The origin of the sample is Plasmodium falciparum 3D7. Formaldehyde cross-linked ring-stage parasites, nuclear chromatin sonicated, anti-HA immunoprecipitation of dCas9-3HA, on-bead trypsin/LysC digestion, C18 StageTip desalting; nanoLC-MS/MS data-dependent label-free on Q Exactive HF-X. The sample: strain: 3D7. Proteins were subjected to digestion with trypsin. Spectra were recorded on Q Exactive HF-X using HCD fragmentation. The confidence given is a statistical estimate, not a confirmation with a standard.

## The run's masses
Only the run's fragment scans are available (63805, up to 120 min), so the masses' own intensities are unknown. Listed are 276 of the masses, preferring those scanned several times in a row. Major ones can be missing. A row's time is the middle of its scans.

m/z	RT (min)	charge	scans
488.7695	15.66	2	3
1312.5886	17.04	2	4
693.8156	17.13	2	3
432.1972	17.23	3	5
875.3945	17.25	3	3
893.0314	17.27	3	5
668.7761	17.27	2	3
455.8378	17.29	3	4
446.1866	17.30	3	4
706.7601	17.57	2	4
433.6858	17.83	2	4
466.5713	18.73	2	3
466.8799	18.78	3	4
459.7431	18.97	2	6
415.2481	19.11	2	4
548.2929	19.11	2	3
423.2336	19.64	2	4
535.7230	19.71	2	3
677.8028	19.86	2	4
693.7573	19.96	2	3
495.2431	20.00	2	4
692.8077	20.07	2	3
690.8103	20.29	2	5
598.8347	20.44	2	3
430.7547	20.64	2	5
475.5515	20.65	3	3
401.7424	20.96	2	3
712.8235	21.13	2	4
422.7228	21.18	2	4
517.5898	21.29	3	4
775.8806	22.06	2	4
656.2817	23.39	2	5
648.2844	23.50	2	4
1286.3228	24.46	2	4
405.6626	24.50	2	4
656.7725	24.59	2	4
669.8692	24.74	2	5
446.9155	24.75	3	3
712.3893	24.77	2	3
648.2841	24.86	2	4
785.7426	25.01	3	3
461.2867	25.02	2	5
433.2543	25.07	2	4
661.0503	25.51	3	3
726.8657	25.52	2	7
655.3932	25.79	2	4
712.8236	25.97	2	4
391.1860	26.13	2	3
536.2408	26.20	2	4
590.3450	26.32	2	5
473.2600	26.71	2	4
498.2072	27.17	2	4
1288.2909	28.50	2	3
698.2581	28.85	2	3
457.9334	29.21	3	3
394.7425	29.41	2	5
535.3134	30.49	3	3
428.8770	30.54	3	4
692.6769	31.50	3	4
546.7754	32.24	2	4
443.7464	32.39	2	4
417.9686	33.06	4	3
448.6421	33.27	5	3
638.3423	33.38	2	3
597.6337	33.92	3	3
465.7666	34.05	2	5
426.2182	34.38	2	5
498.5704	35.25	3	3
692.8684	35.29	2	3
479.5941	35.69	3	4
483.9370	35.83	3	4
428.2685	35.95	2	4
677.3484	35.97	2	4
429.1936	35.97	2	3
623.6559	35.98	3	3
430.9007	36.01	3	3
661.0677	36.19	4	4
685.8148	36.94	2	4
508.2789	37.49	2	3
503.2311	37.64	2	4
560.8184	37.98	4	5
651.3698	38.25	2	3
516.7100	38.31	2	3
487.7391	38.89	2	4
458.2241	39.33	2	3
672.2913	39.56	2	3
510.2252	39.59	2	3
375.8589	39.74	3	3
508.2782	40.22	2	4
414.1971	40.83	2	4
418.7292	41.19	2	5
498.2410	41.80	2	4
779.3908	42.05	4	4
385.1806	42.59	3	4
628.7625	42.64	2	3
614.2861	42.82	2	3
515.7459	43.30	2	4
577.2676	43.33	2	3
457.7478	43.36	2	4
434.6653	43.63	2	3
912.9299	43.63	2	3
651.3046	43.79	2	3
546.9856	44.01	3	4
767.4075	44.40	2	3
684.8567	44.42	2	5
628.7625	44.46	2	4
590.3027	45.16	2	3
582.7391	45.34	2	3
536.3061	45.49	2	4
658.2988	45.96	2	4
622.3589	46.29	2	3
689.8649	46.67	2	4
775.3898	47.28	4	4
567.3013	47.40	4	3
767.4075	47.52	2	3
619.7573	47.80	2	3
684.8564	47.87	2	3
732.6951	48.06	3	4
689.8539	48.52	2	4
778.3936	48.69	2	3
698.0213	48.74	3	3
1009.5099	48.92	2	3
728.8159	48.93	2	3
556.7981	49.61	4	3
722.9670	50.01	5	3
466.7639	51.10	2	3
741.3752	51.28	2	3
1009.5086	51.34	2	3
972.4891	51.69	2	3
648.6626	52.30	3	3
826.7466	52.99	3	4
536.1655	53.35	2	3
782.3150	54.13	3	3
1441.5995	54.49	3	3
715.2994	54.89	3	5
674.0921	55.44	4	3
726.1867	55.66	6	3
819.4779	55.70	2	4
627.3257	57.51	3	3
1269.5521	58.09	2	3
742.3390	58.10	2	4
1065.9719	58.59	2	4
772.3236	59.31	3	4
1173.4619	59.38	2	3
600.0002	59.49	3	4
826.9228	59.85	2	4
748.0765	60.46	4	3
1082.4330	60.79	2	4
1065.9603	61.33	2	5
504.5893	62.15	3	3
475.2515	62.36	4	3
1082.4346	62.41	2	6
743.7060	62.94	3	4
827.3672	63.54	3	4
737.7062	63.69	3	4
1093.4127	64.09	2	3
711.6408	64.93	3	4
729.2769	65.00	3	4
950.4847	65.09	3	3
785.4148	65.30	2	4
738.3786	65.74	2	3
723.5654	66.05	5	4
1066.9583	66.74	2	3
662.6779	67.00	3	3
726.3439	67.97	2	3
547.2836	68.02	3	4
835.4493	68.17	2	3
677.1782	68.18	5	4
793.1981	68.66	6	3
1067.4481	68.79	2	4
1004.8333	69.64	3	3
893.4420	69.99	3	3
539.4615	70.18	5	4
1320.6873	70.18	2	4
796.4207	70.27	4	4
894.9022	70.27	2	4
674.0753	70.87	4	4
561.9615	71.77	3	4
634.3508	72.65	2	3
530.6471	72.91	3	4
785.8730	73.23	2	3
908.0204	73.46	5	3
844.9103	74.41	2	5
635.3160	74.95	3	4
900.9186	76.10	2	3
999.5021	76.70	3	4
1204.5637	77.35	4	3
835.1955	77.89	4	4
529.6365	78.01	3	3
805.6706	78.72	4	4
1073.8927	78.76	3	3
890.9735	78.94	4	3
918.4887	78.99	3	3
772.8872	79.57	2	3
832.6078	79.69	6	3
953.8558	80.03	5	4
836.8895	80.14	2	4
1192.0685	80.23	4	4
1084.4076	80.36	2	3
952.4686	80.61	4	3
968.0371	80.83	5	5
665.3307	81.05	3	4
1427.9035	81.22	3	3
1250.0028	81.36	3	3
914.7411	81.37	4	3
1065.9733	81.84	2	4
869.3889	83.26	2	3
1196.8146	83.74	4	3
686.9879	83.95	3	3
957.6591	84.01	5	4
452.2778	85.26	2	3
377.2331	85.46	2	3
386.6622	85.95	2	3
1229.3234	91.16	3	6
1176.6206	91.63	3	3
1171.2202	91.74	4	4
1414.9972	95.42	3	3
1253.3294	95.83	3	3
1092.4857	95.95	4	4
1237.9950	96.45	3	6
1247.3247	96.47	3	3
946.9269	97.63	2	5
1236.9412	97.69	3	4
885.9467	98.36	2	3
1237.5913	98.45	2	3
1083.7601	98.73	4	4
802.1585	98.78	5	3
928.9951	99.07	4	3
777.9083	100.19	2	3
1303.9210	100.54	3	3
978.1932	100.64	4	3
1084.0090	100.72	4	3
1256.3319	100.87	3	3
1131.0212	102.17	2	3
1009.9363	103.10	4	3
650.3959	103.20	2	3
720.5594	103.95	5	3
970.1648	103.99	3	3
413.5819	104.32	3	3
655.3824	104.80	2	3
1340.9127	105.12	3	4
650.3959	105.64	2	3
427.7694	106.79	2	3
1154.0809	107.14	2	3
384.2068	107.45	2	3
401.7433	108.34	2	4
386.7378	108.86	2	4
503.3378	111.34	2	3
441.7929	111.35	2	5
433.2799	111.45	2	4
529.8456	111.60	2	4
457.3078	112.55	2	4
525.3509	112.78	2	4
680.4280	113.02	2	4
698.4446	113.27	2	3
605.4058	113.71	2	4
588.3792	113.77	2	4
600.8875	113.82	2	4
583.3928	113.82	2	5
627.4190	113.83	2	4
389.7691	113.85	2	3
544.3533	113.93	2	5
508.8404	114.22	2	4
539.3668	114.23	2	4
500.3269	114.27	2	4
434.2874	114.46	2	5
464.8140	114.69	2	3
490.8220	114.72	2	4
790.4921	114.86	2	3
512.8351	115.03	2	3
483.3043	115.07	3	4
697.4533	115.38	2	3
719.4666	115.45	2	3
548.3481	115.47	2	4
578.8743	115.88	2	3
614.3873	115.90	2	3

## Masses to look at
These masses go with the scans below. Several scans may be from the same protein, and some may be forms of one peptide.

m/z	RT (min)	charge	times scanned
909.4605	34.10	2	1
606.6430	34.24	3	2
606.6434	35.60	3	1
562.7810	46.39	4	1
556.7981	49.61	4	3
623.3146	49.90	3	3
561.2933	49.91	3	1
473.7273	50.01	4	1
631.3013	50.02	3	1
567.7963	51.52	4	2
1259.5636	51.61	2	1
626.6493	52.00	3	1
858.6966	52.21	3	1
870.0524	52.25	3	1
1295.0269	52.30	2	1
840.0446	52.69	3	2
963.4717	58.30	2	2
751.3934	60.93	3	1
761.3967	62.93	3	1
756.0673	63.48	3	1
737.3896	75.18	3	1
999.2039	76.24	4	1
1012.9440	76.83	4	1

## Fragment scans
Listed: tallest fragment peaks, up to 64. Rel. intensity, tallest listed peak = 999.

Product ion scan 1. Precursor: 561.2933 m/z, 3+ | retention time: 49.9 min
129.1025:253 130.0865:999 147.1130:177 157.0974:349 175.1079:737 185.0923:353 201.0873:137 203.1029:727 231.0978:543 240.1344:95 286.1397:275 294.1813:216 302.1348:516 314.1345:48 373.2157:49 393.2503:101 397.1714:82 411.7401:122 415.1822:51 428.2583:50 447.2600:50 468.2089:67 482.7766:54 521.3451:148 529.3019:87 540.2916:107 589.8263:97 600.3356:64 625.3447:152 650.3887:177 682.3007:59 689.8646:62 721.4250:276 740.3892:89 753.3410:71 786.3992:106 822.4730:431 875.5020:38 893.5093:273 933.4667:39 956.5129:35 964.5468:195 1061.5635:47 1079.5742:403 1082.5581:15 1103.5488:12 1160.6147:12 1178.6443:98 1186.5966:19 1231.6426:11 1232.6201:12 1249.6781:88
Candidates:
1) TTTEAVDAATAEKVFK	99%
Peak labels: 129.1025: y1-H2O | 130.0865: y1-NH3 | 147.1130: y1 | 175.1079: a2 | 185.0923: b2-H2O | 201.0873: internal-EA | 203.1029: b2 | 231.0978: internal-TE | 286.1397: b3-H2O | 294.1813: y2 | 302.1348: internal-TEA | 393.2503: y3 | 411.7401: y7^2+ | 415.1822: b4-H2O | 447.2600: y8^2+ | 482.7766: y9^2+ | 521.3451: y4 | 540.2916: y10^2+ | 589.8263: y11^2+ | 625.3447: y12^2+ | 650.3887: y5 | 689.8646: y13^2+ | 721.4250: y6 | 740.3892: y14^2+ | 822.4730: y7 | 875.5020: y8-H2O | 893.5093: y8 | 964.5468: y9 | 1061.5635: y10-H2O | 1079.5742: y10 | 1178.6443: y11 | 1249.6781: y12

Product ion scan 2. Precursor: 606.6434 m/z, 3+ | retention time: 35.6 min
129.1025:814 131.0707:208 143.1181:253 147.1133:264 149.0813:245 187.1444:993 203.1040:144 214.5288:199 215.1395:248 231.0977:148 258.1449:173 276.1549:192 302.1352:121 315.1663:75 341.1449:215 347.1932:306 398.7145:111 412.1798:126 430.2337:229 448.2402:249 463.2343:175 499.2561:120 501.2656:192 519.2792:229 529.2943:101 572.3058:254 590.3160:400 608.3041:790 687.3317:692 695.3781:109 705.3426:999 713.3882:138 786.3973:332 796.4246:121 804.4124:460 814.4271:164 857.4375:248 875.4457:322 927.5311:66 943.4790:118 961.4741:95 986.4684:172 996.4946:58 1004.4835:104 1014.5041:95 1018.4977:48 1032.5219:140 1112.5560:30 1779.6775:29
Candidates:
1) TLKGET[Dehydrated]TTEAVDAATAEK	40%
2) TLKGETT[Dehydrated]TEAVDAATAEK	40%
Peak labels (first sequence): 129.1025: y1-H2O | 147.1133: y1 | 187.1444: a2 | 203.1040: internal-TT | 215.1395: b2 | 231.0977: internal-TE | 258.1449: y2-H2O | 276.1549: y2 | 302.1352: internal-TEA | 315.1663: internal-KGE | 347.1932: y3 | 398.7145: b8-H2O^2+ | 430.2337: y4-H2O | 448.2402: y4 | 463.2343: b9-H2O^2+ | 501.2656: y5-H2O | 519.2792: y5 | 529.2943: b5 | 572.3058: y6-H2O | 590.3160: y6 | 687.3317: y7-H2O | 695.3781: b7-H2O | 705.3426: y7 | 713.3882: b7 | 786.3973: y8-H2O | 796.4246: b8-H2O | 804.4124: y8 | 814.4271: b8 | 857.4375: y9-H2O | 875.4457: y9 | 943.4790: b9 | 986.4684: y10-H2O | 996.4946: b10-H2O | 1004.4835: y10 | 1014.5041: b10

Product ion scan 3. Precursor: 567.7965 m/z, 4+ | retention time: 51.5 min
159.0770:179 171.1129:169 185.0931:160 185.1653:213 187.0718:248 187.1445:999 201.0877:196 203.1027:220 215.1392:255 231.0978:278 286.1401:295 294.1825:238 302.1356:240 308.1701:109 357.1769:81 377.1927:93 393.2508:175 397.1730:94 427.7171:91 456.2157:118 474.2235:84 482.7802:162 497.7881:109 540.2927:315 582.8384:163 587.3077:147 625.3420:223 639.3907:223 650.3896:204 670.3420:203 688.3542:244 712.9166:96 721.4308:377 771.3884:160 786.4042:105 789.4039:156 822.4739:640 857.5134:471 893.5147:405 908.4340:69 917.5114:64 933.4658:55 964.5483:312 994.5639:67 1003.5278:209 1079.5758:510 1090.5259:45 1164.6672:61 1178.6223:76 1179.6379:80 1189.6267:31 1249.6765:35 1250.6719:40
Relative to scan 1, the neutral mass is about 586.30 Da heavier. Shared peaks include that scan's y7, y8, y9, y9^2+, y10, y10^2+, y12 and y12^2+. Shifted by that mass: that scan's b2 to 789.4039 (b7 here).
Candidates:
1) TLK[Carboxymethyl]GETTTEAVDAATAEKVFK	70%
Peak labels: 159.0770: internal-GE-CO | 171.1129: internal-AV | 185.0931: internal-TT-H2O | 187.0718: internal-GE | 187.1445: a2 | 201.0877: internal-EA | 203.1027: internal-TT | 215.1392: b2 | 231.0978: internal-ET | 286.1401: internal-AVD | 294.1825: y2 | 302.1356: internal-TEA | 357.1769: internal-AVDA | 393.2508: y3 | 474.2235: internal-K[Carboxymethyl]GET | 482.7802: y9^2+ | 540.2927: y10^2+ | 587.3077: b5 | 625.3420: y12^2+ | 650.3896: y5 | 670.3420: b6-H2O | 688.3542: b6 | 721.4308: y6 | 771.3884: b7-H2O | 789.4039: b7 | 822.4739: y7 | 893.5147: y8 | 964.5483: y9 | 1079.5758: y10 | 1090.5259: b10 | 1249.6765: y12 | 1250.6719: y12 iso1

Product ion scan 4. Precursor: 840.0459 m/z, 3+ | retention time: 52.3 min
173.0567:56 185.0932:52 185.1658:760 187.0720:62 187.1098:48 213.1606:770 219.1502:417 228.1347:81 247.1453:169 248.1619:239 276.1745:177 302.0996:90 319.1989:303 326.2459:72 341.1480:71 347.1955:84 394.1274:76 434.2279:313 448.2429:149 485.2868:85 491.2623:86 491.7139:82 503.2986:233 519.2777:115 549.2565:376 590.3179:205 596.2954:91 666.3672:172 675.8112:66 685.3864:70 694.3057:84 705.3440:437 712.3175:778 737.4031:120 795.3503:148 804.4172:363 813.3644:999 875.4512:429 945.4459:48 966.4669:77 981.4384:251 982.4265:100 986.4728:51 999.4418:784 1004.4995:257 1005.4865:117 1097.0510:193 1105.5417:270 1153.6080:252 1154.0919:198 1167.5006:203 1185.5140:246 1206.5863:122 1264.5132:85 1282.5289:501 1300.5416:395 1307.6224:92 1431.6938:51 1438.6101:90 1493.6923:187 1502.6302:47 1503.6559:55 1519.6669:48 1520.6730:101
Candidates:
1) VFKQYANDNGVD[Dehydrated]GEWTYDDATK	70%
2) VFKQYANDNGVDGE[Dehydrated]WTYDDATK	15%
Peak labels (first sequence): 187.0720: internal-GE | 219.1502: a2 | 247.1453: b2 | 248.1619: y2 | 302.0996: internal-DDA | 319.1989: y3 | 394.1274: internal-YDD | 434.2279: y4 | 485.2868: b4-H2O | 491.2623: internal-KQYA | 491.7139: y8-NH3^2+ | 503.2986: b4 | 549.2565: y5 | 666.3672: b5 | 694.3057: y6-H2O | 712.3175: y6 | 737.4031: b6 | 795.3503: y7-H2O | 813.3644: y7 | 966.4669: b8 | 981.4384: y8-H2O | 982.4265: y8-NH3 | 999.4418: y8 | 1167.5006: y10-H2O | 1185.5140: y10 | 1264.5132: y11-H2O | 1282.5289: y11 | 1438.6101: y13 | 1519.6669: b14

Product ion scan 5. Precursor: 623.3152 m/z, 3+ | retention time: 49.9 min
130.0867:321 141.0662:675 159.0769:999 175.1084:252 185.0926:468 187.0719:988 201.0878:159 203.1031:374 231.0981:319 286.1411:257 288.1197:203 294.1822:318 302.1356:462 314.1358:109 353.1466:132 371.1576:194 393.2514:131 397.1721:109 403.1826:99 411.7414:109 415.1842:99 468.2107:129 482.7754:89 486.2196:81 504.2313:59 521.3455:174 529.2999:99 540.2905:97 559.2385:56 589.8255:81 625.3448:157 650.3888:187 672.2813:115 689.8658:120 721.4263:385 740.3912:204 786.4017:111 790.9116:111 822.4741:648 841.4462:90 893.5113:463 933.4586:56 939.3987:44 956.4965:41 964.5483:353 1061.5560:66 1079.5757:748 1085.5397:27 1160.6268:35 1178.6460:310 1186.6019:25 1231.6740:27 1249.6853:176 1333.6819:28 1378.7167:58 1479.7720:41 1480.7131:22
Relative to scan 1, this peptide measures about 186.07 Da heavier. The peaks in common include that scan's y10, y10^2+, y11, y11^2+, y12, y12^2+, y13^2+ and y14^2+.
Candidates:
1) GETTTEAVDAATAEKVFK	99%
Peak labels: 130.0867: y1-NH3 | 159.0769: a2 | 175.1084: internal-TT-CO | 185.0926: internal-TT-H2O | 187.0719: b2 | 201.0878: internal-EA | 203.1031: internal-TT | 231.0981: internal-ET | 286.1411: internal-AVD | 288.1197: b3 | 294.1822: y2 | 302.1356: internal-TEA | 371.1576: b4-H2O | 393.2514: y3 | 403.1826: internal-TTEA | 411.7414: y7^2+ | 415.1842: internal-EAVD | 482.7754: y9^2+ | 521.3455: y4 | 540.2905: y10^2+ | 589.8255: y11^2+ | 625.3448: y12^2+ | 650.3888: y5 | 672.2813: b7-H2O | 689.8658: y13^2+ | 721.4263: y6 | 740.3912: y14^2+ | 790.9116: y15^2+ | 822.4741: y7 | 893.5113: y8 | 964.5483: y9 | 1061.5560: y10-H2O | 1079.5757: y10 | 1160.6268: y11-H2O | 1178.6460: y11 | 1231.6740: y12-H2O | 1249.6853: y12 | 1378.7167: y13 | 1479.7720: y14

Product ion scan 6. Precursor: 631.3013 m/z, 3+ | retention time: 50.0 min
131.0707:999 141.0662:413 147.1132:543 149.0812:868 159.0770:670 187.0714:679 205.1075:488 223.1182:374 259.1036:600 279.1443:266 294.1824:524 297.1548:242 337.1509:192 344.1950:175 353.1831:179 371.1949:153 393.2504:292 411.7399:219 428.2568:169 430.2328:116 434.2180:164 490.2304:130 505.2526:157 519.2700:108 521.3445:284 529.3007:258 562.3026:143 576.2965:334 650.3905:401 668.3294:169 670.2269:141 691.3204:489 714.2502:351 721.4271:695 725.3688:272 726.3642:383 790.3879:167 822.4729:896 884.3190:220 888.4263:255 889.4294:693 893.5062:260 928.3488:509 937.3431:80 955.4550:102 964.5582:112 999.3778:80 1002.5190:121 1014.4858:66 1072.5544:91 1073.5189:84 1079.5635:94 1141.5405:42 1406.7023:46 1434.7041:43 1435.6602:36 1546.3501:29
Relative to scan 5, the neutral mass is about 23.96 Da heavier. Shared peaks include that scan's y4, y5, y6, y7, y7^2+, y8, y9 and y10.
Candidates:
1) GETTTEAVDAATAEKVFK and an aluminium ion in place of three protons (+23.958 Da), position not fixed by the fragments	90%
Peak labels: 147.1132: y1 | 159.0770: a2 | 187.0714: b2 | 294.1824: y2 | 393.2504: y3 | 411.7399: y7^2+ | 430.2328: internal-TAEK | 521.3445: y4 | 650.3905: y5 | 714.2502: b7 | 721.4271: y6 | 822.4729: y7 | 893.5062: y8 | 928.3488: b9 | 964.5582: y9 | 999.3778: b10 | 1079.5635: y10

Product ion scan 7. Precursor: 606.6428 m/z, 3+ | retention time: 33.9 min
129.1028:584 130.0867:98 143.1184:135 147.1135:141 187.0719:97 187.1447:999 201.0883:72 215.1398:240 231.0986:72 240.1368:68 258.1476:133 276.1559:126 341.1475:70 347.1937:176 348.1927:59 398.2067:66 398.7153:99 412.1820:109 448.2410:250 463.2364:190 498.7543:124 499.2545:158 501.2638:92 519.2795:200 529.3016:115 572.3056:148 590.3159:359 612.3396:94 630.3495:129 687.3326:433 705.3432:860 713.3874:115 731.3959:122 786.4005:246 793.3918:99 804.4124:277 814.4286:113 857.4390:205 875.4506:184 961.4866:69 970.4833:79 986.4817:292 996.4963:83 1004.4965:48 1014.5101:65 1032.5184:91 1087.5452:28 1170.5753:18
Candidates:
1) TLKGETTTEAVD[Dehydrated]AATAEK	55%
2) TLKGETTT[Dehydrated]EAVDAATAEK	20%
3) TLKGETTTE[Dehydrated]AVDAATAEK	5%
Peak labels (first sequence): 129.1028: y1-H2O | 130.0867: y1-NH3 | 147.1135: y1 | 187.0719: internal-GE | 187.1447: a2 | 201.0883: internal-EA | 215.1398: b2 | 231.0986: internal-ET | 258.1476: y2-H2O | 276.1559: y2 | 341.1475: internal-D[Dehydrated]AAT | 347.1937: y3 | 448.2410: y4 | 501.2638: y5-H2O | 519.2795: y5 | 529.3016: b5 | 572.3056: y6-H2O | 590.3159: y6 | 612.3396: b6-H2O | 630.3495: b6 | 687.3326: y7 | 713.3874: b7-H2O | 731.3959: b7 | 786.4005: y8 | 793.3918: y16-H2O^2+ | 814.4286: b8-H2O | 857.4390: y9 | 961.4866: b9 | 986.4817: y10 | 1014.5101: b10-H2O | 1032.5184: b10 | 1170.5753: y12-H2O

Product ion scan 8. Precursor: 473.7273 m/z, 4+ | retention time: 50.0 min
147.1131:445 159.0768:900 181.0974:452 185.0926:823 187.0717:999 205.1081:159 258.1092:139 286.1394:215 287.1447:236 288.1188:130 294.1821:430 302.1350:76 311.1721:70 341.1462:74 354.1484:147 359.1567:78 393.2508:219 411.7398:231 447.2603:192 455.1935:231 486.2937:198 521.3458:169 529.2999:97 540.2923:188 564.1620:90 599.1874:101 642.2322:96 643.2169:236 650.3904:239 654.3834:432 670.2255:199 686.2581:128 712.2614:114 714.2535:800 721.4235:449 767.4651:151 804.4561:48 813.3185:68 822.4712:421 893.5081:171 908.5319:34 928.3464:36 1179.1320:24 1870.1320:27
The same neutral mass as scan 6, at another charge and at about the same time. The peaks in common include that scan's y2, y3, y4, y5, y6, y7, y7^2+ and y8.
Candidates:
1) GETTTEAVDAATAEKVFK plus an aluminium ion in place of three protons (+23.958 Da), site not determined	90%
Peak labels: 147.1131: y1 | 159.0768: a2 | 187.0717: b2 | 258.1092: internal-DAA | 286.1394: internal-AVD | 288.1188: b3 | 294.1821: y2 | 302.1350: internal-TAE | 359.1567: internal-DAAT | 393.2508: y3 | 411.7398: y7^2+ | 447.2603: y8^2+ | 521.3458: y4 | 540.2923: y10^2+ | 643.2169: b6 | 650.3904: y5 | 686.2581: a7 | 714.2535: b7 | 721.4235: y6 | 804.4561: y7-H2O | 813.3185: b8 | 822.4712: y7 | 893.5081: y8 | 928.3464: b9

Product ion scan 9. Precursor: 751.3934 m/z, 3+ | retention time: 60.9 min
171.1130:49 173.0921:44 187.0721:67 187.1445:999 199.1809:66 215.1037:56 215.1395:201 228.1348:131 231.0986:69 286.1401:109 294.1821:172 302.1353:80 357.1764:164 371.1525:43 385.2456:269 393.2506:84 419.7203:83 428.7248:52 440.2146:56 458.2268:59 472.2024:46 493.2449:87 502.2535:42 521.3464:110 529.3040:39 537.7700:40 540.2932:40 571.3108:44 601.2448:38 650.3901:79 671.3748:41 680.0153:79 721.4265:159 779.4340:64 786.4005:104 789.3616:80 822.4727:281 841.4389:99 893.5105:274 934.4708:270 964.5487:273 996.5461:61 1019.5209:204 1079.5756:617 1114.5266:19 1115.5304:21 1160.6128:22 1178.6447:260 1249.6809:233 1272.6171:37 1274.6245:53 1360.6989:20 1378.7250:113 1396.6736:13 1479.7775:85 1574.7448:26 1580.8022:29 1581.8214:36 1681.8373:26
Against scan 5, the neutral mass is about 384.23 Da heavier. The peaks in common include scan 5's y8, y9, y10, y10^2+, y11, y12, y13 and y14. Moved by the same mass: that scan's b2 to 571.3108 (b5 here).
Candidates:
1) TLK[Acetyl]GETTTEAVDAATAEKVFK	90%
Peak labels: 171.1130: internal-AV | 173.0921: internal-AT | 187.0721: internal-GE | 187.1445: a2 | 215.1037: internal-VD | 215.1395: b2 | 228.1348: internal-K[Acetyl]G | 231.0986: internal-ET | 286.1401: internal-AVD | 294.1821: y2 | 302.1353: internal-TEA | 357.1764: internal-K[Acetyl]GE | 385.2456: b3 | 393.2506: y3 | 428.7248: b8-H2O^2+ | 458.2268: internal-K[Acetyl]GET | 493.2449: b9-H2O^2+ | 502.2535: b9^2+ | 521.3464: y4 | 537.7700: b10^2+ | 540.2932: y10^2+ | 571.3108: b5 | 650.3901: y5 | 680.0153: y19^3+ | 721.4265: y6 | 822.4727: y7 | 841.4389: y16^2+ | 893.5105: y8 | 934.4708: y18^2+ | 964.5487: y9 | 1019.5209: y19^2+ | 1079.5756: y10 | 1178.6447: y11 | 1249.6809: y12 | 1378.7250: y13 | 1479.7775: y14

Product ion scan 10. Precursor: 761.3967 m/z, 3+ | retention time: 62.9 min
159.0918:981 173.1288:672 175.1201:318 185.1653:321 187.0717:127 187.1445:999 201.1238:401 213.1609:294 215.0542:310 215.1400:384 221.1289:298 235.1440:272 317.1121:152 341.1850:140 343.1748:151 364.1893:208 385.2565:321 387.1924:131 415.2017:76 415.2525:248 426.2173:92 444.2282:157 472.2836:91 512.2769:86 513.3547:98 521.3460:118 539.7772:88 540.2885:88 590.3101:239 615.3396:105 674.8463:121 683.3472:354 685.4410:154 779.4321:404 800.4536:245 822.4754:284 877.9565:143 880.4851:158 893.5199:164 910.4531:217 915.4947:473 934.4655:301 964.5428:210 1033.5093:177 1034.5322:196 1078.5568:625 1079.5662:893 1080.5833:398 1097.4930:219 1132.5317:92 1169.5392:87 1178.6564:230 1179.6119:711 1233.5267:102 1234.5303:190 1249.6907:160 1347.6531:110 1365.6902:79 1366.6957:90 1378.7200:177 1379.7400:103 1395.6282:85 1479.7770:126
Compared with scan 9, the neutral mass is about 30.01 Da heavier. Shared peaks include that scan's y9, y10, y10^2+, y11, y12, y13, y14 and y18^2+. Shifted by that mass, divided by the ion's charge: scan 9's b3 to 415.2525, y19^2+ to 1034.5322.
Candidates:
1) TLK[Lactyl]GETTTEAVDAATAEKVFK	75%
Peak labels: 187.1445: a2 | 215.1400: b2 | 343.1748: b6-NH3^2+ | 415.2525: b3 | 444.2282: b8-NH3^2+ | 472.2836: b4 | 521.3460: y4 | 540.2885: y10^2+ | 822.4754: y7 | 893.5199: y8 | 934.4655: y18^2+ | 964.5428: y9 | 1033.5093: b9 | 1034.5322: y19^2+ | 1079.5662: y10 | 1178.6564: y11 | 1249.6907: y12 | 1378.7200: y13 | 1479.7770: y14

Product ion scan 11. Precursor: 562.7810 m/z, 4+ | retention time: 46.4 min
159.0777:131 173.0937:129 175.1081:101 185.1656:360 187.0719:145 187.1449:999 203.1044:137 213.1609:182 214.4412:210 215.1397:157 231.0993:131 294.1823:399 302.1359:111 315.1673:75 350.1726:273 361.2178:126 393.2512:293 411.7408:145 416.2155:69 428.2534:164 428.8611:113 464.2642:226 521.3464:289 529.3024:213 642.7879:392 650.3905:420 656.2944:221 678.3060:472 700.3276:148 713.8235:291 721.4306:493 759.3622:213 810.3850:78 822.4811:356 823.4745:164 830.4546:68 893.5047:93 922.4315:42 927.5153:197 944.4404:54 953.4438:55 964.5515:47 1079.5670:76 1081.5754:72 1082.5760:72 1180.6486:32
Compared with scan 9, this peptide measures about 4.06 Da lighter. The peaks in common include that scan's y3, y4, y5, y6, y7, y8, y9 and y10.
Candidates:
1) TLKGETTTEAVDAATAEKVFK and a calcium ion in place of two protons (+37.947 Da), position not fixed by the fragments	90%
Peak labels: 159.0777: internal-GE-CO | 173.0937: internal-AT | 175.1081: internal-TT-CO | 187.0719: internal-GE | 187.1449: a2 | 203.1044: internal-TT | 215.1397: b2 | 231.0993: internal-ET | 294.1823: y2 | 302.1359: internal-TAE | 315.1673: internal-KGE | 361.2178: y6^2+ | 393.2512: y3 | 411.7408: y7^2+ | 416.2155: internal-KGET | 428.2534: internal-LKGE | 521.3464: y4 | 529.3024: b5 | 642.7879: b12^2+ | 650.3905: y5 | 678.3060: b13^2+ | 700.3276: y13-NH3^2+ | 713.8235: b14^2+ | 721.4306: y6 | 759.3622: y14^2+ | 822.4811: y7 | 893.5047: y8 | 944.4404: y18-H2O^2+ | 953.4438: y18^2+ | 964.5515: y9 | 1079.5670: y10

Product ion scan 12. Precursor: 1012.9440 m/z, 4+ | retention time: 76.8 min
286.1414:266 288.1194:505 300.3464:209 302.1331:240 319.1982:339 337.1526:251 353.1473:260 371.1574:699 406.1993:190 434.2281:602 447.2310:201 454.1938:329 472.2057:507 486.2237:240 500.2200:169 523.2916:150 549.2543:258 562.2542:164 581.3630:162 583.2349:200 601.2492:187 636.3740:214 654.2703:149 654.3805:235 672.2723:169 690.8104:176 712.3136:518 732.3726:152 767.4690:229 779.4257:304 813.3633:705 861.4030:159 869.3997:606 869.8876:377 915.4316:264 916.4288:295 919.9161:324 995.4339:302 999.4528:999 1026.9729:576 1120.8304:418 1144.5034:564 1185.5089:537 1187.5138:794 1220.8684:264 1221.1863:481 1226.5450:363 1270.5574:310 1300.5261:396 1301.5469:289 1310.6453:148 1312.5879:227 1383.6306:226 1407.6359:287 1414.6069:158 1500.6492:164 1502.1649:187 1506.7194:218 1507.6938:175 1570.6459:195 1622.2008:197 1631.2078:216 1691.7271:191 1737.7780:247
Candidates:
1) GETTTEAVDAATAEKVFKQYANDNGVDGEWTYDDATK with a calcium ion in place of two protons (+37.947 Da) (unlocalised)	40%
Peak labels: 286.1414: internal-AVD | 288.1194: b3 | 302.1331: internal-TEA | 319.1982: y3 | 371.1574: b4-H2O | 434.2281: y4 | 472.2057: b5-H2O | 500.2200: y8^2+ | 549.2543: y5 | 601.2492: b6-H2O | 672.2723: b7-H2O | 712.3136: y6 | 813.3633: y7 | 861.4030: b17^2+ | 999.4528: y8 | 1185.5089: y10 | 1220.8684: y33^3+ | 1300.5261: y11 | 1301.5469: b36^3+ | 1502.1649: y26^2+ | 1570.6459: y14 | 1622.2008: y29-NH3^2+

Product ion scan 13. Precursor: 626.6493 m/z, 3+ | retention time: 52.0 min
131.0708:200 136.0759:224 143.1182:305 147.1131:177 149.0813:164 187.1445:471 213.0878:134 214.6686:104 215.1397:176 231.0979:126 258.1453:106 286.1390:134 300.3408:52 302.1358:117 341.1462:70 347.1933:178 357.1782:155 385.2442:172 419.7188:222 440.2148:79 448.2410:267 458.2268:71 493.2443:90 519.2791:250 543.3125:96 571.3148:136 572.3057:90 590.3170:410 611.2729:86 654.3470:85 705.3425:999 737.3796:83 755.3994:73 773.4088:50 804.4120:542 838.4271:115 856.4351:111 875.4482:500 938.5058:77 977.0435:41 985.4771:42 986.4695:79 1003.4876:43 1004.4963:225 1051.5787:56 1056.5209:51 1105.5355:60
Against scan 9, this peptide measures about 374.23 Da lighter. Recurring here: scan 9's b2, b3 and b5. Moved by the same mass: scan 9's y4 to 147.1131 (y1 here), y6 to 347.1933 (y3 here), y7 to 448.2410 (y4 here), y8 to 519.2791 (y5 here), y9 to 590.3170 (y6 here).
Candidates:
1) TLK[Acetyl]GETTTEAVDAATAEK	90%
Peak labels: 143.1182: immonium K(ac) | 147.1131: y1 | 187.1445: a2 | 213.0878: internal-ET-H2O | 215.1397: b2 | 231.0979: internal-ET | 258.1453: y2-H2O | 286.1390: internal-AVD | 302.1358: internal-TEA | 347.1933: y3 | 357.1782: internal-K[Acetyl]GE | 385.2442: b3 | 448.2410: y4 | 458.2268: internal-K[Acetyl]GET | 493.2443: b9-H2O^2+ | 519.2791: y5 | 543.3125: a5 | 571.3148: b5 | 572.3057: y6-H2O | 590.3170: y6 | 654.3470: b6-H2O | 705.3425: y7 | 755.3994: b7-H2O | 773.4088: b7 | 804.4120: y8 | 856.4351: b8-H2O | 875.4482: y9 | 985.4771: b9-H2O | 986.4695: b9-NH3 | 1003.4876: b9 | 1004.4963: y10 | 1056.5209: b10-H2O | 1105.5355: y11

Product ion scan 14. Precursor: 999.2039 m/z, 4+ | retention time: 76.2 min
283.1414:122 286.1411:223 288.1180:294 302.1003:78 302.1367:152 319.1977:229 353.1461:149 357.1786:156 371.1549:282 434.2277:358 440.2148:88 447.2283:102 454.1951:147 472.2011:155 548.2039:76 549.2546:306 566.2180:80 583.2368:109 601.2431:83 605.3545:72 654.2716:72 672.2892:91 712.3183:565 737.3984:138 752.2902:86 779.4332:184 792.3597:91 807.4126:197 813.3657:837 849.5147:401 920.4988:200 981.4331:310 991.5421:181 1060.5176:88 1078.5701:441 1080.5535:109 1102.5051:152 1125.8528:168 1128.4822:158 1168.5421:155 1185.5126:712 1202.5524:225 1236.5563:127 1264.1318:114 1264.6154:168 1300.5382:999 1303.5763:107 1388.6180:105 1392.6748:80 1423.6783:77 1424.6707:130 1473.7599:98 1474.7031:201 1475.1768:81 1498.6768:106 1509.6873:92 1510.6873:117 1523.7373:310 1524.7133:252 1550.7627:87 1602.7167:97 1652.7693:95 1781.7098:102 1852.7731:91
Candidates:
1) GETTTEAVDAATAEKVFKQ[Ammonia-loss]YANDNGVDGEWTYDDATK	20%
2) GETTTEAVDAATAEKVFKQYAN[Ammonia-loss]DNGVDGEWTYDDATK	5%
3) GETTTEAVDAATAEKVFKQYANDN[Ammonia-loss]GVDGEWTYDDATK	5%
Peak labels (first sequence): 286.1411: internal-AVD | 288.1180: b3 | 302.1003: internal-DGE | 302.1367: internal-TEA | 319.1977: y3 | 357.1786: internal-AVDA | 371.1549: b4-H2O | 434.2277: y4 | 472.2011: b5-H2O | 549.2546: y5 | 601.2431: b6-H2O | 672.2892: b7-H2O | 712.3183: y6 | 813.3657: y7 | 981.4331: y8-H2O | 1125.8528: y31^3+ | 1128.4822: y9 | 1185.5126: y10 | 1202.5524: y33^3+ | 1300.5382: y11 | 1388.6180: y24^2+ | 1424.6707: b28-H2O^2+ | 1652.7693: y30^2+ | 1781.7098: y16-H2O | 1852.7731: y17-H2O

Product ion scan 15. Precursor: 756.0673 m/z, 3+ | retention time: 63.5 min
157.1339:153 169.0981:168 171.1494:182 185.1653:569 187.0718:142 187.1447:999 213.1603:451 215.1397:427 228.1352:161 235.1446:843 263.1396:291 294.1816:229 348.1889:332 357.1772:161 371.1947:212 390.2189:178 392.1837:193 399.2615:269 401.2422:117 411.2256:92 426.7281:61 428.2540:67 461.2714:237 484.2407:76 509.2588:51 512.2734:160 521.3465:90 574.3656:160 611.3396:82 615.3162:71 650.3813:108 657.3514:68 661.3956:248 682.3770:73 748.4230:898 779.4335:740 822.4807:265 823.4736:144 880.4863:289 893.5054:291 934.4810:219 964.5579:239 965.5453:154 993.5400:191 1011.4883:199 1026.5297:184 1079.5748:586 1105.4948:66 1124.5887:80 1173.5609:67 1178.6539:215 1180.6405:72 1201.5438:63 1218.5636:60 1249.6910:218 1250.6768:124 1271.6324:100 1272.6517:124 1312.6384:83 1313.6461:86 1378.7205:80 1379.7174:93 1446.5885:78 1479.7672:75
Compared with scan 9, this peptide measures about 14.02 Da heavier. Shared peaks include scan 9's y8, y9, y10, y11, y12, y13, y14 and y18^2+. Shifted by that mass, divided by the ion's charge: that scan's b3 to 399.2615, b9^2+ to 509.2588, y19^2+ to 1026.5297.
Candidates:
1) TLK[Propionyl]GETTTEAVDAATAEKVFK	90%
Peak labels: 187.1447: a2 | 215.1397: b2 | 294.1816: y2 | 357.1772: internal-AVDA | 371.1947: internal-K[Propionyl]GE | 399.2615: b3 | 428.2540: internal-AEKV | 509.2588: b9^2+ | 521.3465: y4 | 650.3813: y5 | 822.4807: y7 | 893.5054: y8 | 934.4810: y18^2+ | 964.5579: y9 | 1026.5297: y19^2+ | 1079.5748: y10 | 1178.6539: y11 | 1249.6910: y12 | 1378.7205: y13 | 1379.7174: y13 iso1 | 1479.7672: y14

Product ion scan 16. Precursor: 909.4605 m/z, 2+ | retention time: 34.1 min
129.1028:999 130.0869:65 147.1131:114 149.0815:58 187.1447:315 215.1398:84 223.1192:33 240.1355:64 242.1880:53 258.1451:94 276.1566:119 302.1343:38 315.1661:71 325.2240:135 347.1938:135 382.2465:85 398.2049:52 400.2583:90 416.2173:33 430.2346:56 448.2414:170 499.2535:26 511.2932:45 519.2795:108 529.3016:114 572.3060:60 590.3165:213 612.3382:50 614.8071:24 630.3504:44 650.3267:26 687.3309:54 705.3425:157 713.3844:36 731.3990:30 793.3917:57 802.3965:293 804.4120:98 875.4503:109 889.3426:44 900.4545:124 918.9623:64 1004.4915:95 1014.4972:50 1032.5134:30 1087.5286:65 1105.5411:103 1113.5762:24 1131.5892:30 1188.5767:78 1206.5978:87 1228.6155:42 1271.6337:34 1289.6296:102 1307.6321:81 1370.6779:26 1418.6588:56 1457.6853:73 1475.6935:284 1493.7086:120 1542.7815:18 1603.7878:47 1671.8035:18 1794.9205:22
Against scan 13, this peptide measures about 60.02 Da lighter. Shared peaks include that scan's y3, y4, y5, y6, y7, y8, y9 and y10.
Candidates:
1) TLKGETTT[Dehydrated]EAVDAATAEK	60%
2) TLKGETT[Dehydrated]TEAVDAATAEK	20%
3) TLKGET[Dehydrated]TTEAVDAATAEK	5%
Peak labels (first sequence): 129.1028: y1-H2O | 130.0869: y1-NH3 | 147.1131: y1 | 187.1447: a2 | 215.1398: b2 | 242.1880: internal-LK | 258.1451: y2-H2O | 276.1566: y2 | 302.1343: internal-TAE | 315.1661: internal-KGE | 325.2240: b3-H2O | 347.1938: y3 | 382.2465: b4-H2O | 400.2583: b4 | 416.2173: internal-KGET | 430.2346: y4-H2O | 448.2414: y4 | 511.2932: b5-H2O | 519.2795: y5 | 529.3016: b5 | 572.3060: y6-H2O | 590.3165: y6 | 612.3382: b6-H2O | 614.8071: b12^2+ | 630.3504: b6 | 650.3267: b13^2+ | 687.3309: y7-H2O | 705.3425: y7 | 713.3844: b7-H2O | 731.3990: b7 | 793.3917: y16-H2O^2+ | 802.3965: y16^2+ | 804.4120: y8 | 875.4503: y9 | 900.4545: precursor-H2O^2+ | 1004.4915: y10 | 1087.5286: y11 | 1113.5762: b11 | 1188.5767: y12 | 1228.6155: b12 | 1289.6296: y13 | 1370.6779: b14 | 1418.6588: y14 | 1457.6853: y15-H2O | 1475.6935: y15 | 1542.7815: b16 | 1603.7878: y16 | 1671.8035: b17

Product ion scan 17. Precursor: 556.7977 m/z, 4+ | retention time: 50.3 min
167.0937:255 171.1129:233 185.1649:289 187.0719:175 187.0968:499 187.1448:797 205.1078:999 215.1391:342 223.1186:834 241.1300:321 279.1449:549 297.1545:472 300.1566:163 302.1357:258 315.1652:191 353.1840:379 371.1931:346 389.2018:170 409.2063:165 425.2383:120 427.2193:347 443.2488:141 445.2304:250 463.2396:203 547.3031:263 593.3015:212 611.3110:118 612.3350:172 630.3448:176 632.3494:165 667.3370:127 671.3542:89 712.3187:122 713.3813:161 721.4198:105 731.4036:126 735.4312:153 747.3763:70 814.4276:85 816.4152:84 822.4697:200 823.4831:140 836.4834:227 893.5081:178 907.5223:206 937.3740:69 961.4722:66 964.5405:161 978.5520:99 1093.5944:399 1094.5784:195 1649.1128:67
Against scan 11, the neutral mass is about 23.93 Da lighter. The peaks in common include that scan's b2, y6, y7, y8 and y9.
Candidates:
1) TLKGETTTEAVD[Methyl]AATAEKVFK	65%
2) TLKGETTTEAVDAATAE[Methyl]KVFK	10%
3) TLKGETTTEAVDAATAEK[Methyl]VFK	10%
Peak labels (first sequence): 187.1448: a2 | 215.1391: b2 | 297.1545: internal-KGE-H2O | 300.1566: internal-EAV | 302.1357: internal-TEA | 315.1652: internal-KGE | 371.1931: internal-AVD[Methyl]A | 547.3031: y10^2+ | 611.3110: b18^3+ | 612.3350: b6-H2O | 630.3448: b6 | 632.3494: y12^2+ | 713.3813: b7-H2O | 721.4198: y6 | 731.4036: b7 | 814.4276: b8-H2O | 822.4697: y7 | 893.5081: y8 | 961.4722: b9 | 964.5405: y9 | 1093.5944: y10

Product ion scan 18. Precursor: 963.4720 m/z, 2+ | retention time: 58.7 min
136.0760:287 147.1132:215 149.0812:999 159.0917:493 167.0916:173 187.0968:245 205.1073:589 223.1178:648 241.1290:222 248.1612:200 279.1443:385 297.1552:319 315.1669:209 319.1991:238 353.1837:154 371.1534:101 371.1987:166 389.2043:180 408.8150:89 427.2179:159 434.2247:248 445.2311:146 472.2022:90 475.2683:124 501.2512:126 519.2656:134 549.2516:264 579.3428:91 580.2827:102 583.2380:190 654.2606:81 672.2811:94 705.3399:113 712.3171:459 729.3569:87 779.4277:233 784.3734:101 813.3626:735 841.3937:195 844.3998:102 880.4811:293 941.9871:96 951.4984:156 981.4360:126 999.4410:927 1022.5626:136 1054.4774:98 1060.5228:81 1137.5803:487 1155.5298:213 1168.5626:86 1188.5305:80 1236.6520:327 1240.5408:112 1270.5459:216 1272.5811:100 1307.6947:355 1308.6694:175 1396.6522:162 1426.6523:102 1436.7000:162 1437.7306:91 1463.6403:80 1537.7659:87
Compared with scan 5, this peptide measures about 58.01 Da heavier. Shifted by that mass: scan 5's y4 to 579.3428, y6 to 779.4277, y7 to 880.4811, y8 to 951.4984, y9 to 1022.5626.
Candidates:
1) GETTTEAVDAATAEK[Carboxymethyl]VFK	70%
Peak labels: 147.1132: y1 | 371.1534: b4-H2O | 472.2022: b5-H2O | 579.3428: y4 | 672.2811: b7-H2O | 779.4277: y6 | 880.4811: y7 | 951.4984: y8 | 1022.5626: y9 | 1137.5803: y10 | 1236.6520: y11 | 1307.6947: y12 | 1436.7000: y13 | 1537.7659: y14

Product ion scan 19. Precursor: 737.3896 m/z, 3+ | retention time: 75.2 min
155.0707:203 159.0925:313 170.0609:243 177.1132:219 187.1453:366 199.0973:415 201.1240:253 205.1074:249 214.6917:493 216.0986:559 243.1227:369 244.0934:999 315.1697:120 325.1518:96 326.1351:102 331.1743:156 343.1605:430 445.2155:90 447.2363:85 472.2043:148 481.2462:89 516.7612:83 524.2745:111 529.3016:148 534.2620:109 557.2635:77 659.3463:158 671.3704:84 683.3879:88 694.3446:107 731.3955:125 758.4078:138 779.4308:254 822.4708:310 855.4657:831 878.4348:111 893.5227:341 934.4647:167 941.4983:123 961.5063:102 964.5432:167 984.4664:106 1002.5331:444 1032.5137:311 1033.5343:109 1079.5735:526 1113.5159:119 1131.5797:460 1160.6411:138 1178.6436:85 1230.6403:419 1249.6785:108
Against scan 11, this peptide measures about 37.95 Da lighter. The peaks in common include that scan's b5, y7, y8, y9 and y10. Moved by the same mass, divided by the ion's charge: that scan's y18^2+ to 934.4647.
Candidates:
1) TLKGETTTEAVDAATAEKVFK	90%
Peak labels: 187.1453: a2 | 481.2462: b9^2+ | 516.7612: b10^2+ | 529.3016: b5 | 731.3955: b7 | 822.4708: y7 | 893.5227: y8 | 934.4647: y18^2+ | 964.5432: y9 | 1032.5137: b10 | 1079.5735: y10 | 1131.5797: b11 | 1160.6411: y11-H2O | 1178.6436: y11 | 1249.6785: y12

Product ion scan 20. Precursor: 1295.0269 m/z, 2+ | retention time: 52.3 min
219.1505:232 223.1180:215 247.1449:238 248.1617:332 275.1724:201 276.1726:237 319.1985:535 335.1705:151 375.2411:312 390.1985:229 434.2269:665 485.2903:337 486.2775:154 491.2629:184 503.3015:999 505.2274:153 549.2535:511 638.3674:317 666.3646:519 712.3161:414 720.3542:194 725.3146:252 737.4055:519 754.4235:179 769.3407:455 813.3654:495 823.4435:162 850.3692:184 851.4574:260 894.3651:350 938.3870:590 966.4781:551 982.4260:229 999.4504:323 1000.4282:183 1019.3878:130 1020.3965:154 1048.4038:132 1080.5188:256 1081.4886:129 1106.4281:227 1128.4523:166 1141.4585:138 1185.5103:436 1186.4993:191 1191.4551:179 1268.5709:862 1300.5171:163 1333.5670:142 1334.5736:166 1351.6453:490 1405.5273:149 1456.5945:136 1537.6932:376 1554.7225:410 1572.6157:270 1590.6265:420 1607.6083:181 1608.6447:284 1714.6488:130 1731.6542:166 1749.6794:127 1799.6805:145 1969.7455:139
Candidates:
1) VFKQYANDNGVDGEWTYDDATK and an iron(III) ion in place of three protons (+52.911 Da), position not fixed by the fragments	90%
Peak labels: 219.1505: a2 | 247.1449: b2 | 248.1617: y2 | 276.1726: internal-FK | 319.1985: y3 | 375.2411: b3 | 434.2269: y4 | 485.2903: b4-H2O | 486.2775: b4-NH3 | 491.2629: internal-KQYA | 503.3015: b4 | 549.2535: y5 | 638.3674: a5 | 666.3646: b5 | 712.3161: y6 | 737.4055: b6 | 813.3654: y7 | 851.4574: b7 | 982.4260: y8-NH3 | 999.4504: y8 | 1019.3878: b8 | 1020.3965: b8 iso1 | 1185.5103: y10 | 1572.6157: b14-H2O | 1590.6265: b14

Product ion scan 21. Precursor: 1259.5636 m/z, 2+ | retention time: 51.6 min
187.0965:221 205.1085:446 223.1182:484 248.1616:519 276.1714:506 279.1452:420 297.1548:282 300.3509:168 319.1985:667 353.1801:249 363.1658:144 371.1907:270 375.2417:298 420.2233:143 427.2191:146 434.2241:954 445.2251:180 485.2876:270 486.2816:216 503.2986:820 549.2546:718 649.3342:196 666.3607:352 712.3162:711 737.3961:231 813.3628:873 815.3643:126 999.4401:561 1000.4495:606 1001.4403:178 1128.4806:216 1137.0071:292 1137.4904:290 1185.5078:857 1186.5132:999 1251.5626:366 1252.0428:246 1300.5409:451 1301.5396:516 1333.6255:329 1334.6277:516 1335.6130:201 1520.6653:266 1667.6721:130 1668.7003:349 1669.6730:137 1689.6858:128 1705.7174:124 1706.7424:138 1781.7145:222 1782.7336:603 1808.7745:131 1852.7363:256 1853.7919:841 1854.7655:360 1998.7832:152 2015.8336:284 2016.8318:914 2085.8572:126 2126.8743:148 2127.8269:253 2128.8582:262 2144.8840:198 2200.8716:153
Relative to scan 20, this peptide measures about 70.93 Da lighter. The peaks in common include that scan's y2, y3, y4, y5, y6, y7, y8 and y10.
Candidates:
1) VFKQYAND[Dehydrated]NGVDGEWTYDDATK	80%
Peak labels: 248.1616: y2 | 276.1714: internal-FK | 319.1985: y3 | 363.1658: internal-QYA | 375.2417: b3 | 420.2233: internal-KQY | 434.2241: y4 | 485.2876: b4-H2O | 503.2986: b4 | 549.2546: y5 | 649.3342: b5-NH3 | 666.3607: b5 | 712.3162: y6 | 737.3961: b6 | 813.3628: y7 | 999.4401: y8 | 1000.4495: y8 iso1 | 1128.4806: y9 | 1185.5078: y10 | 1186.5132: b21^2+ | 1300.5409: y11 | 1301.5396: y11 iso1 | 1333.6255: b12 | 1334.6277: b12 iso1 | 1667.6721: y15 | 1781.7145: y16 | 1852.7363: y17 | 1998.7832: y18-NH3 | 2015.8336: y18 | 2126.8743: y19-NH3

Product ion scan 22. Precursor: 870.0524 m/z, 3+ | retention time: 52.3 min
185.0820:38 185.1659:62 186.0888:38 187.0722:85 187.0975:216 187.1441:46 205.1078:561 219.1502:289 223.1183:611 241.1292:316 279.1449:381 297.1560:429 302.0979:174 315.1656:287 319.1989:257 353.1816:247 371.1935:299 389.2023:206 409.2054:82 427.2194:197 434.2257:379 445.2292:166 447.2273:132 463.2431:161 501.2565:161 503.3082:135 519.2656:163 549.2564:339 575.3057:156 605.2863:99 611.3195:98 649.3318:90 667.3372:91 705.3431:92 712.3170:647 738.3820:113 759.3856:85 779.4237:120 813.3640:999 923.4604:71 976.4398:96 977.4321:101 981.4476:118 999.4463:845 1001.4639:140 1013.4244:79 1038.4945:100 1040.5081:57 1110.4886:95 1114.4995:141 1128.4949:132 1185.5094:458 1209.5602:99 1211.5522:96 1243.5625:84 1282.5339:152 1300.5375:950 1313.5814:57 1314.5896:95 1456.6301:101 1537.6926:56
Compared with scan 20, the neutral mass is about 19.10 Da heavier. The peaks in common include that scan's y3, y4, y5, y6, y7, y8 and y10. Shifted by that mass: that scan's b8 to 1038.4945.
Candidates:
1) VFK[Lactyl]QYANDNGVDGEWTYDDATK	70%
Peak labels: 186.0888: internal-AN | 187.0722: internal-GE | 219.1502: a2 | 302.0979: internal-DGE | 319.1989: y3 | 434.2257: y4 | 549.2564: y5 | 605.2863: b10^2+ | 712.3170: y6 | 738.3820: b5 | 813.3640: y7 | 923.4604: b7 | 999.4463: y8 | 1038.4945: b8 | 1110.4886: y9-H2O | 1128.4949: y9 | 1185.5094: y10 | 1209.5602: b10 | 1282.5339: y11-H2O | 1300.5375: y11 | 1456.6301: y13

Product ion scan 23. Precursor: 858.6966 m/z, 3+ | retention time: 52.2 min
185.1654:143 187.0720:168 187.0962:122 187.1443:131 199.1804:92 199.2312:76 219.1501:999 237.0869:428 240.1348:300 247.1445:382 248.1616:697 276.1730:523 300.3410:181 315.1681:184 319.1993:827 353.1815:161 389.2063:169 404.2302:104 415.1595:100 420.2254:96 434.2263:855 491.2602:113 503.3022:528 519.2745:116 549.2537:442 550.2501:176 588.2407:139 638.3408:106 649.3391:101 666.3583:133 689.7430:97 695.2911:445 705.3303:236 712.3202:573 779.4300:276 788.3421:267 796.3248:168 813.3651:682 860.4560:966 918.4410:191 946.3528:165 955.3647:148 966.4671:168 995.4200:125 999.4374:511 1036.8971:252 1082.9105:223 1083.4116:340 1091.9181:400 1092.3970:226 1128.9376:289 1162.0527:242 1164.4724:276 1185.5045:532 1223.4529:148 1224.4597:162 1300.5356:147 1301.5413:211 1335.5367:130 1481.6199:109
Compared with scan 20, this peptide measures about 14.97 Da lighter. Recurring here: that scan's y2, y3, y4, y5, y6, y7, y8 and y10.
Candidates:
1) VFKQYANDNGVDGEWTYDDATK with a calcium ion in place of two protons (+37.947 Da); the site is not settled	90%
Peak labels: 187.0720: internal-GE | 219.1501: a2 | 247.1445: b2 | 248.1616: y2 | 276.1730: internal-FK | 319.1993: y3 | 404.2302: internal-FKQ | 420.2254: internal-KQY | 434.2263: y4 | 491.2602: internal-KQYA | 503.3022: b4 | 549.2537: y5 | 588.2407: b10^2+ | 649.3391: b5-NH3 | 666.3583: b5 | 695.2911: b12^2+ | 712.3202: y6 | 813.3651: y7 | 946.3528: y17-NH3^2+ | 999.4374: y8 | 1091.9181: y19-NH3^2+ | 1164.4724: y20^2+ | 1185.5045: y10 | 1300.5356: y11 | 1301.5413: y11 iso1

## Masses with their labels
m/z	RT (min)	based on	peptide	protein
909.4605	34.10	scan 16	TLKGETTT[Dehydrated]EAVDAATAEK (site uncertain)	spg of Streptococcus sp., a contaminant
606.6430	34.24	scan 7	TLKGETTTEAVD[Dehydrated]AATAEK (site uncertain)	spg of Streptococcus sp., a contaminant
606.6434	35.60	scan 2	TLKGET[Dehydrated]TTEAVDAATAEK (only a guess)	spg of Streptococcus sp., a contaminant, if the peptide is right
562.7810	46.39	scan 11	TLKGETTTEAVDAATAEKVFK + a calcium ion in place of two protons (+37.947 Da) (site open)	spg of Streptococcus sp., a contaminant
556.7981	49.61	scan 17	TLKGETTTEAVD[Methyl]AATAEKVFK (site uncertain)	spg of Streptococcus sp., a contaminant
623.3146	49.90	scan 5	GETTTEAVDAATAEKVFK	spg of Streptococcus sp., a contaminant
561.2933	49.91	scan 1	TTTEAVDAATAEKVFK	spg of Streptococcus sp., a contaminant
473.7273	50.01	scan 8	GETTTEAVDAATAEKVFK and an aluminium ion in place of three protons (+23.958 Da), position not fixed by the fragments	spg of Streptococcus sp., a contaminant
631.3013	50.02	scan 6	GETTTEAVDAATAEKVFK and an aluminium ion in place of three protons (+23.958 Da), position not fixed by the fragments	spg of Streptococcus sp., a contaminant
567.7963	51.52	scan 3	TLK[Carboxymethyl]GETTTEAVDAATAEKVFK (uncertain)	spg of Streptococcus sp., a contaminant, if the peptide is right
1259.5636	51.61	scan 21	VFKQYAND[Dehydrated]NGVDGEWTYDDATK (uncertain)	spg of Streptococcus sp., a contaminant, if the peptide is right
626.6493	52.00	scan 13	TLK[Acetyl]GETTTEAVDAATAEK	spg of Streptococcus sp., a contaminant
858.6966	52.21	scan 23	VFKQYANDNGVDGEWTYDDATK plus a calcium ion in place of two protons (+37.947 Da), site not determined	spg of Streptococcus sp., a contaminant
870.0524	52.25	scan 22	VFK[Lactyl]QYANDNGVDGEWTYDDATK (uncertain)	spg of Streptococcus sp., a contaminant, if the peptide is right
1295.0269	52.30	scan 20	VFKQYANDNGVDGEWTYDDATK, carrying an iron(III) ion in place of three protons (+52.911 Da) at an undetermined site	spg of Streptococcus sp., a contaminant
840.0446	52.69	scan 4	VFKQYANDNGVD[Dehydrated]GEWTYDDATK (site uncertain)	spg of Streptococcus sp., a contaminant
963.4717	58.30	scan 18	GETTTEAVDAATAEK[Carboxymethyl]VFK (uncertain)	spg of Streptococcus sp., a contaminant, if the peptide is right
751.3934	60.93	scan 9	TLK[Acetyl]GETTTEAVDAATAEKVFK	spg of Streptococcus sp., a contaminant
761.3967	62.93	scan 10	TLK[Lactyl]GETTTEAVDAATAEKVFK (uncertain)	spg of Streptococcus sp., a contaminant, if the peptide is right
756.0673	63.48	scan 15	TLK[Propionyl]GETTTEAVDAATAEKVFK	spg of Streptococcus sp., a contaminant
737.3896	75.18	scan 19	TLKGETTTEAVDAATAEKVFK	spg of Streptococcus sp., a contaminant
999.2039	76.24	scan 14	GETTTEAVDAATAEKVFKQ[Ammonia-loss]YANDNGVDGEWTYDDATK (only a guess)	spg of Streptococcus sp., a contaminant, if the peptide is right
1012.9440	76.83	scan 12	GETTTEAVDAATAEKVFKQYANDNGVDGEWTYDDATK and a calcium ion in place of two protons (+37.947 Da), position not fixed by the fragments (only a guess)	spg of Streptococcus sp., a contaminant, if the peptide is right

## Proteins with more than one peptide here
- Scans 1, 4, 5, 6, 7, 8, 9, 11, 13, 15, 16, 17, 19, 20 and 23: 5 peptides of Immunoglobulin G-binding protein G (spg, P06654, Streptococcus sp.), a common contaminant. These scans cover residues 237-276 of its 448 residues. Scans 2, 3, 10, 12, 14, 18, 21 and 22 may belong here too.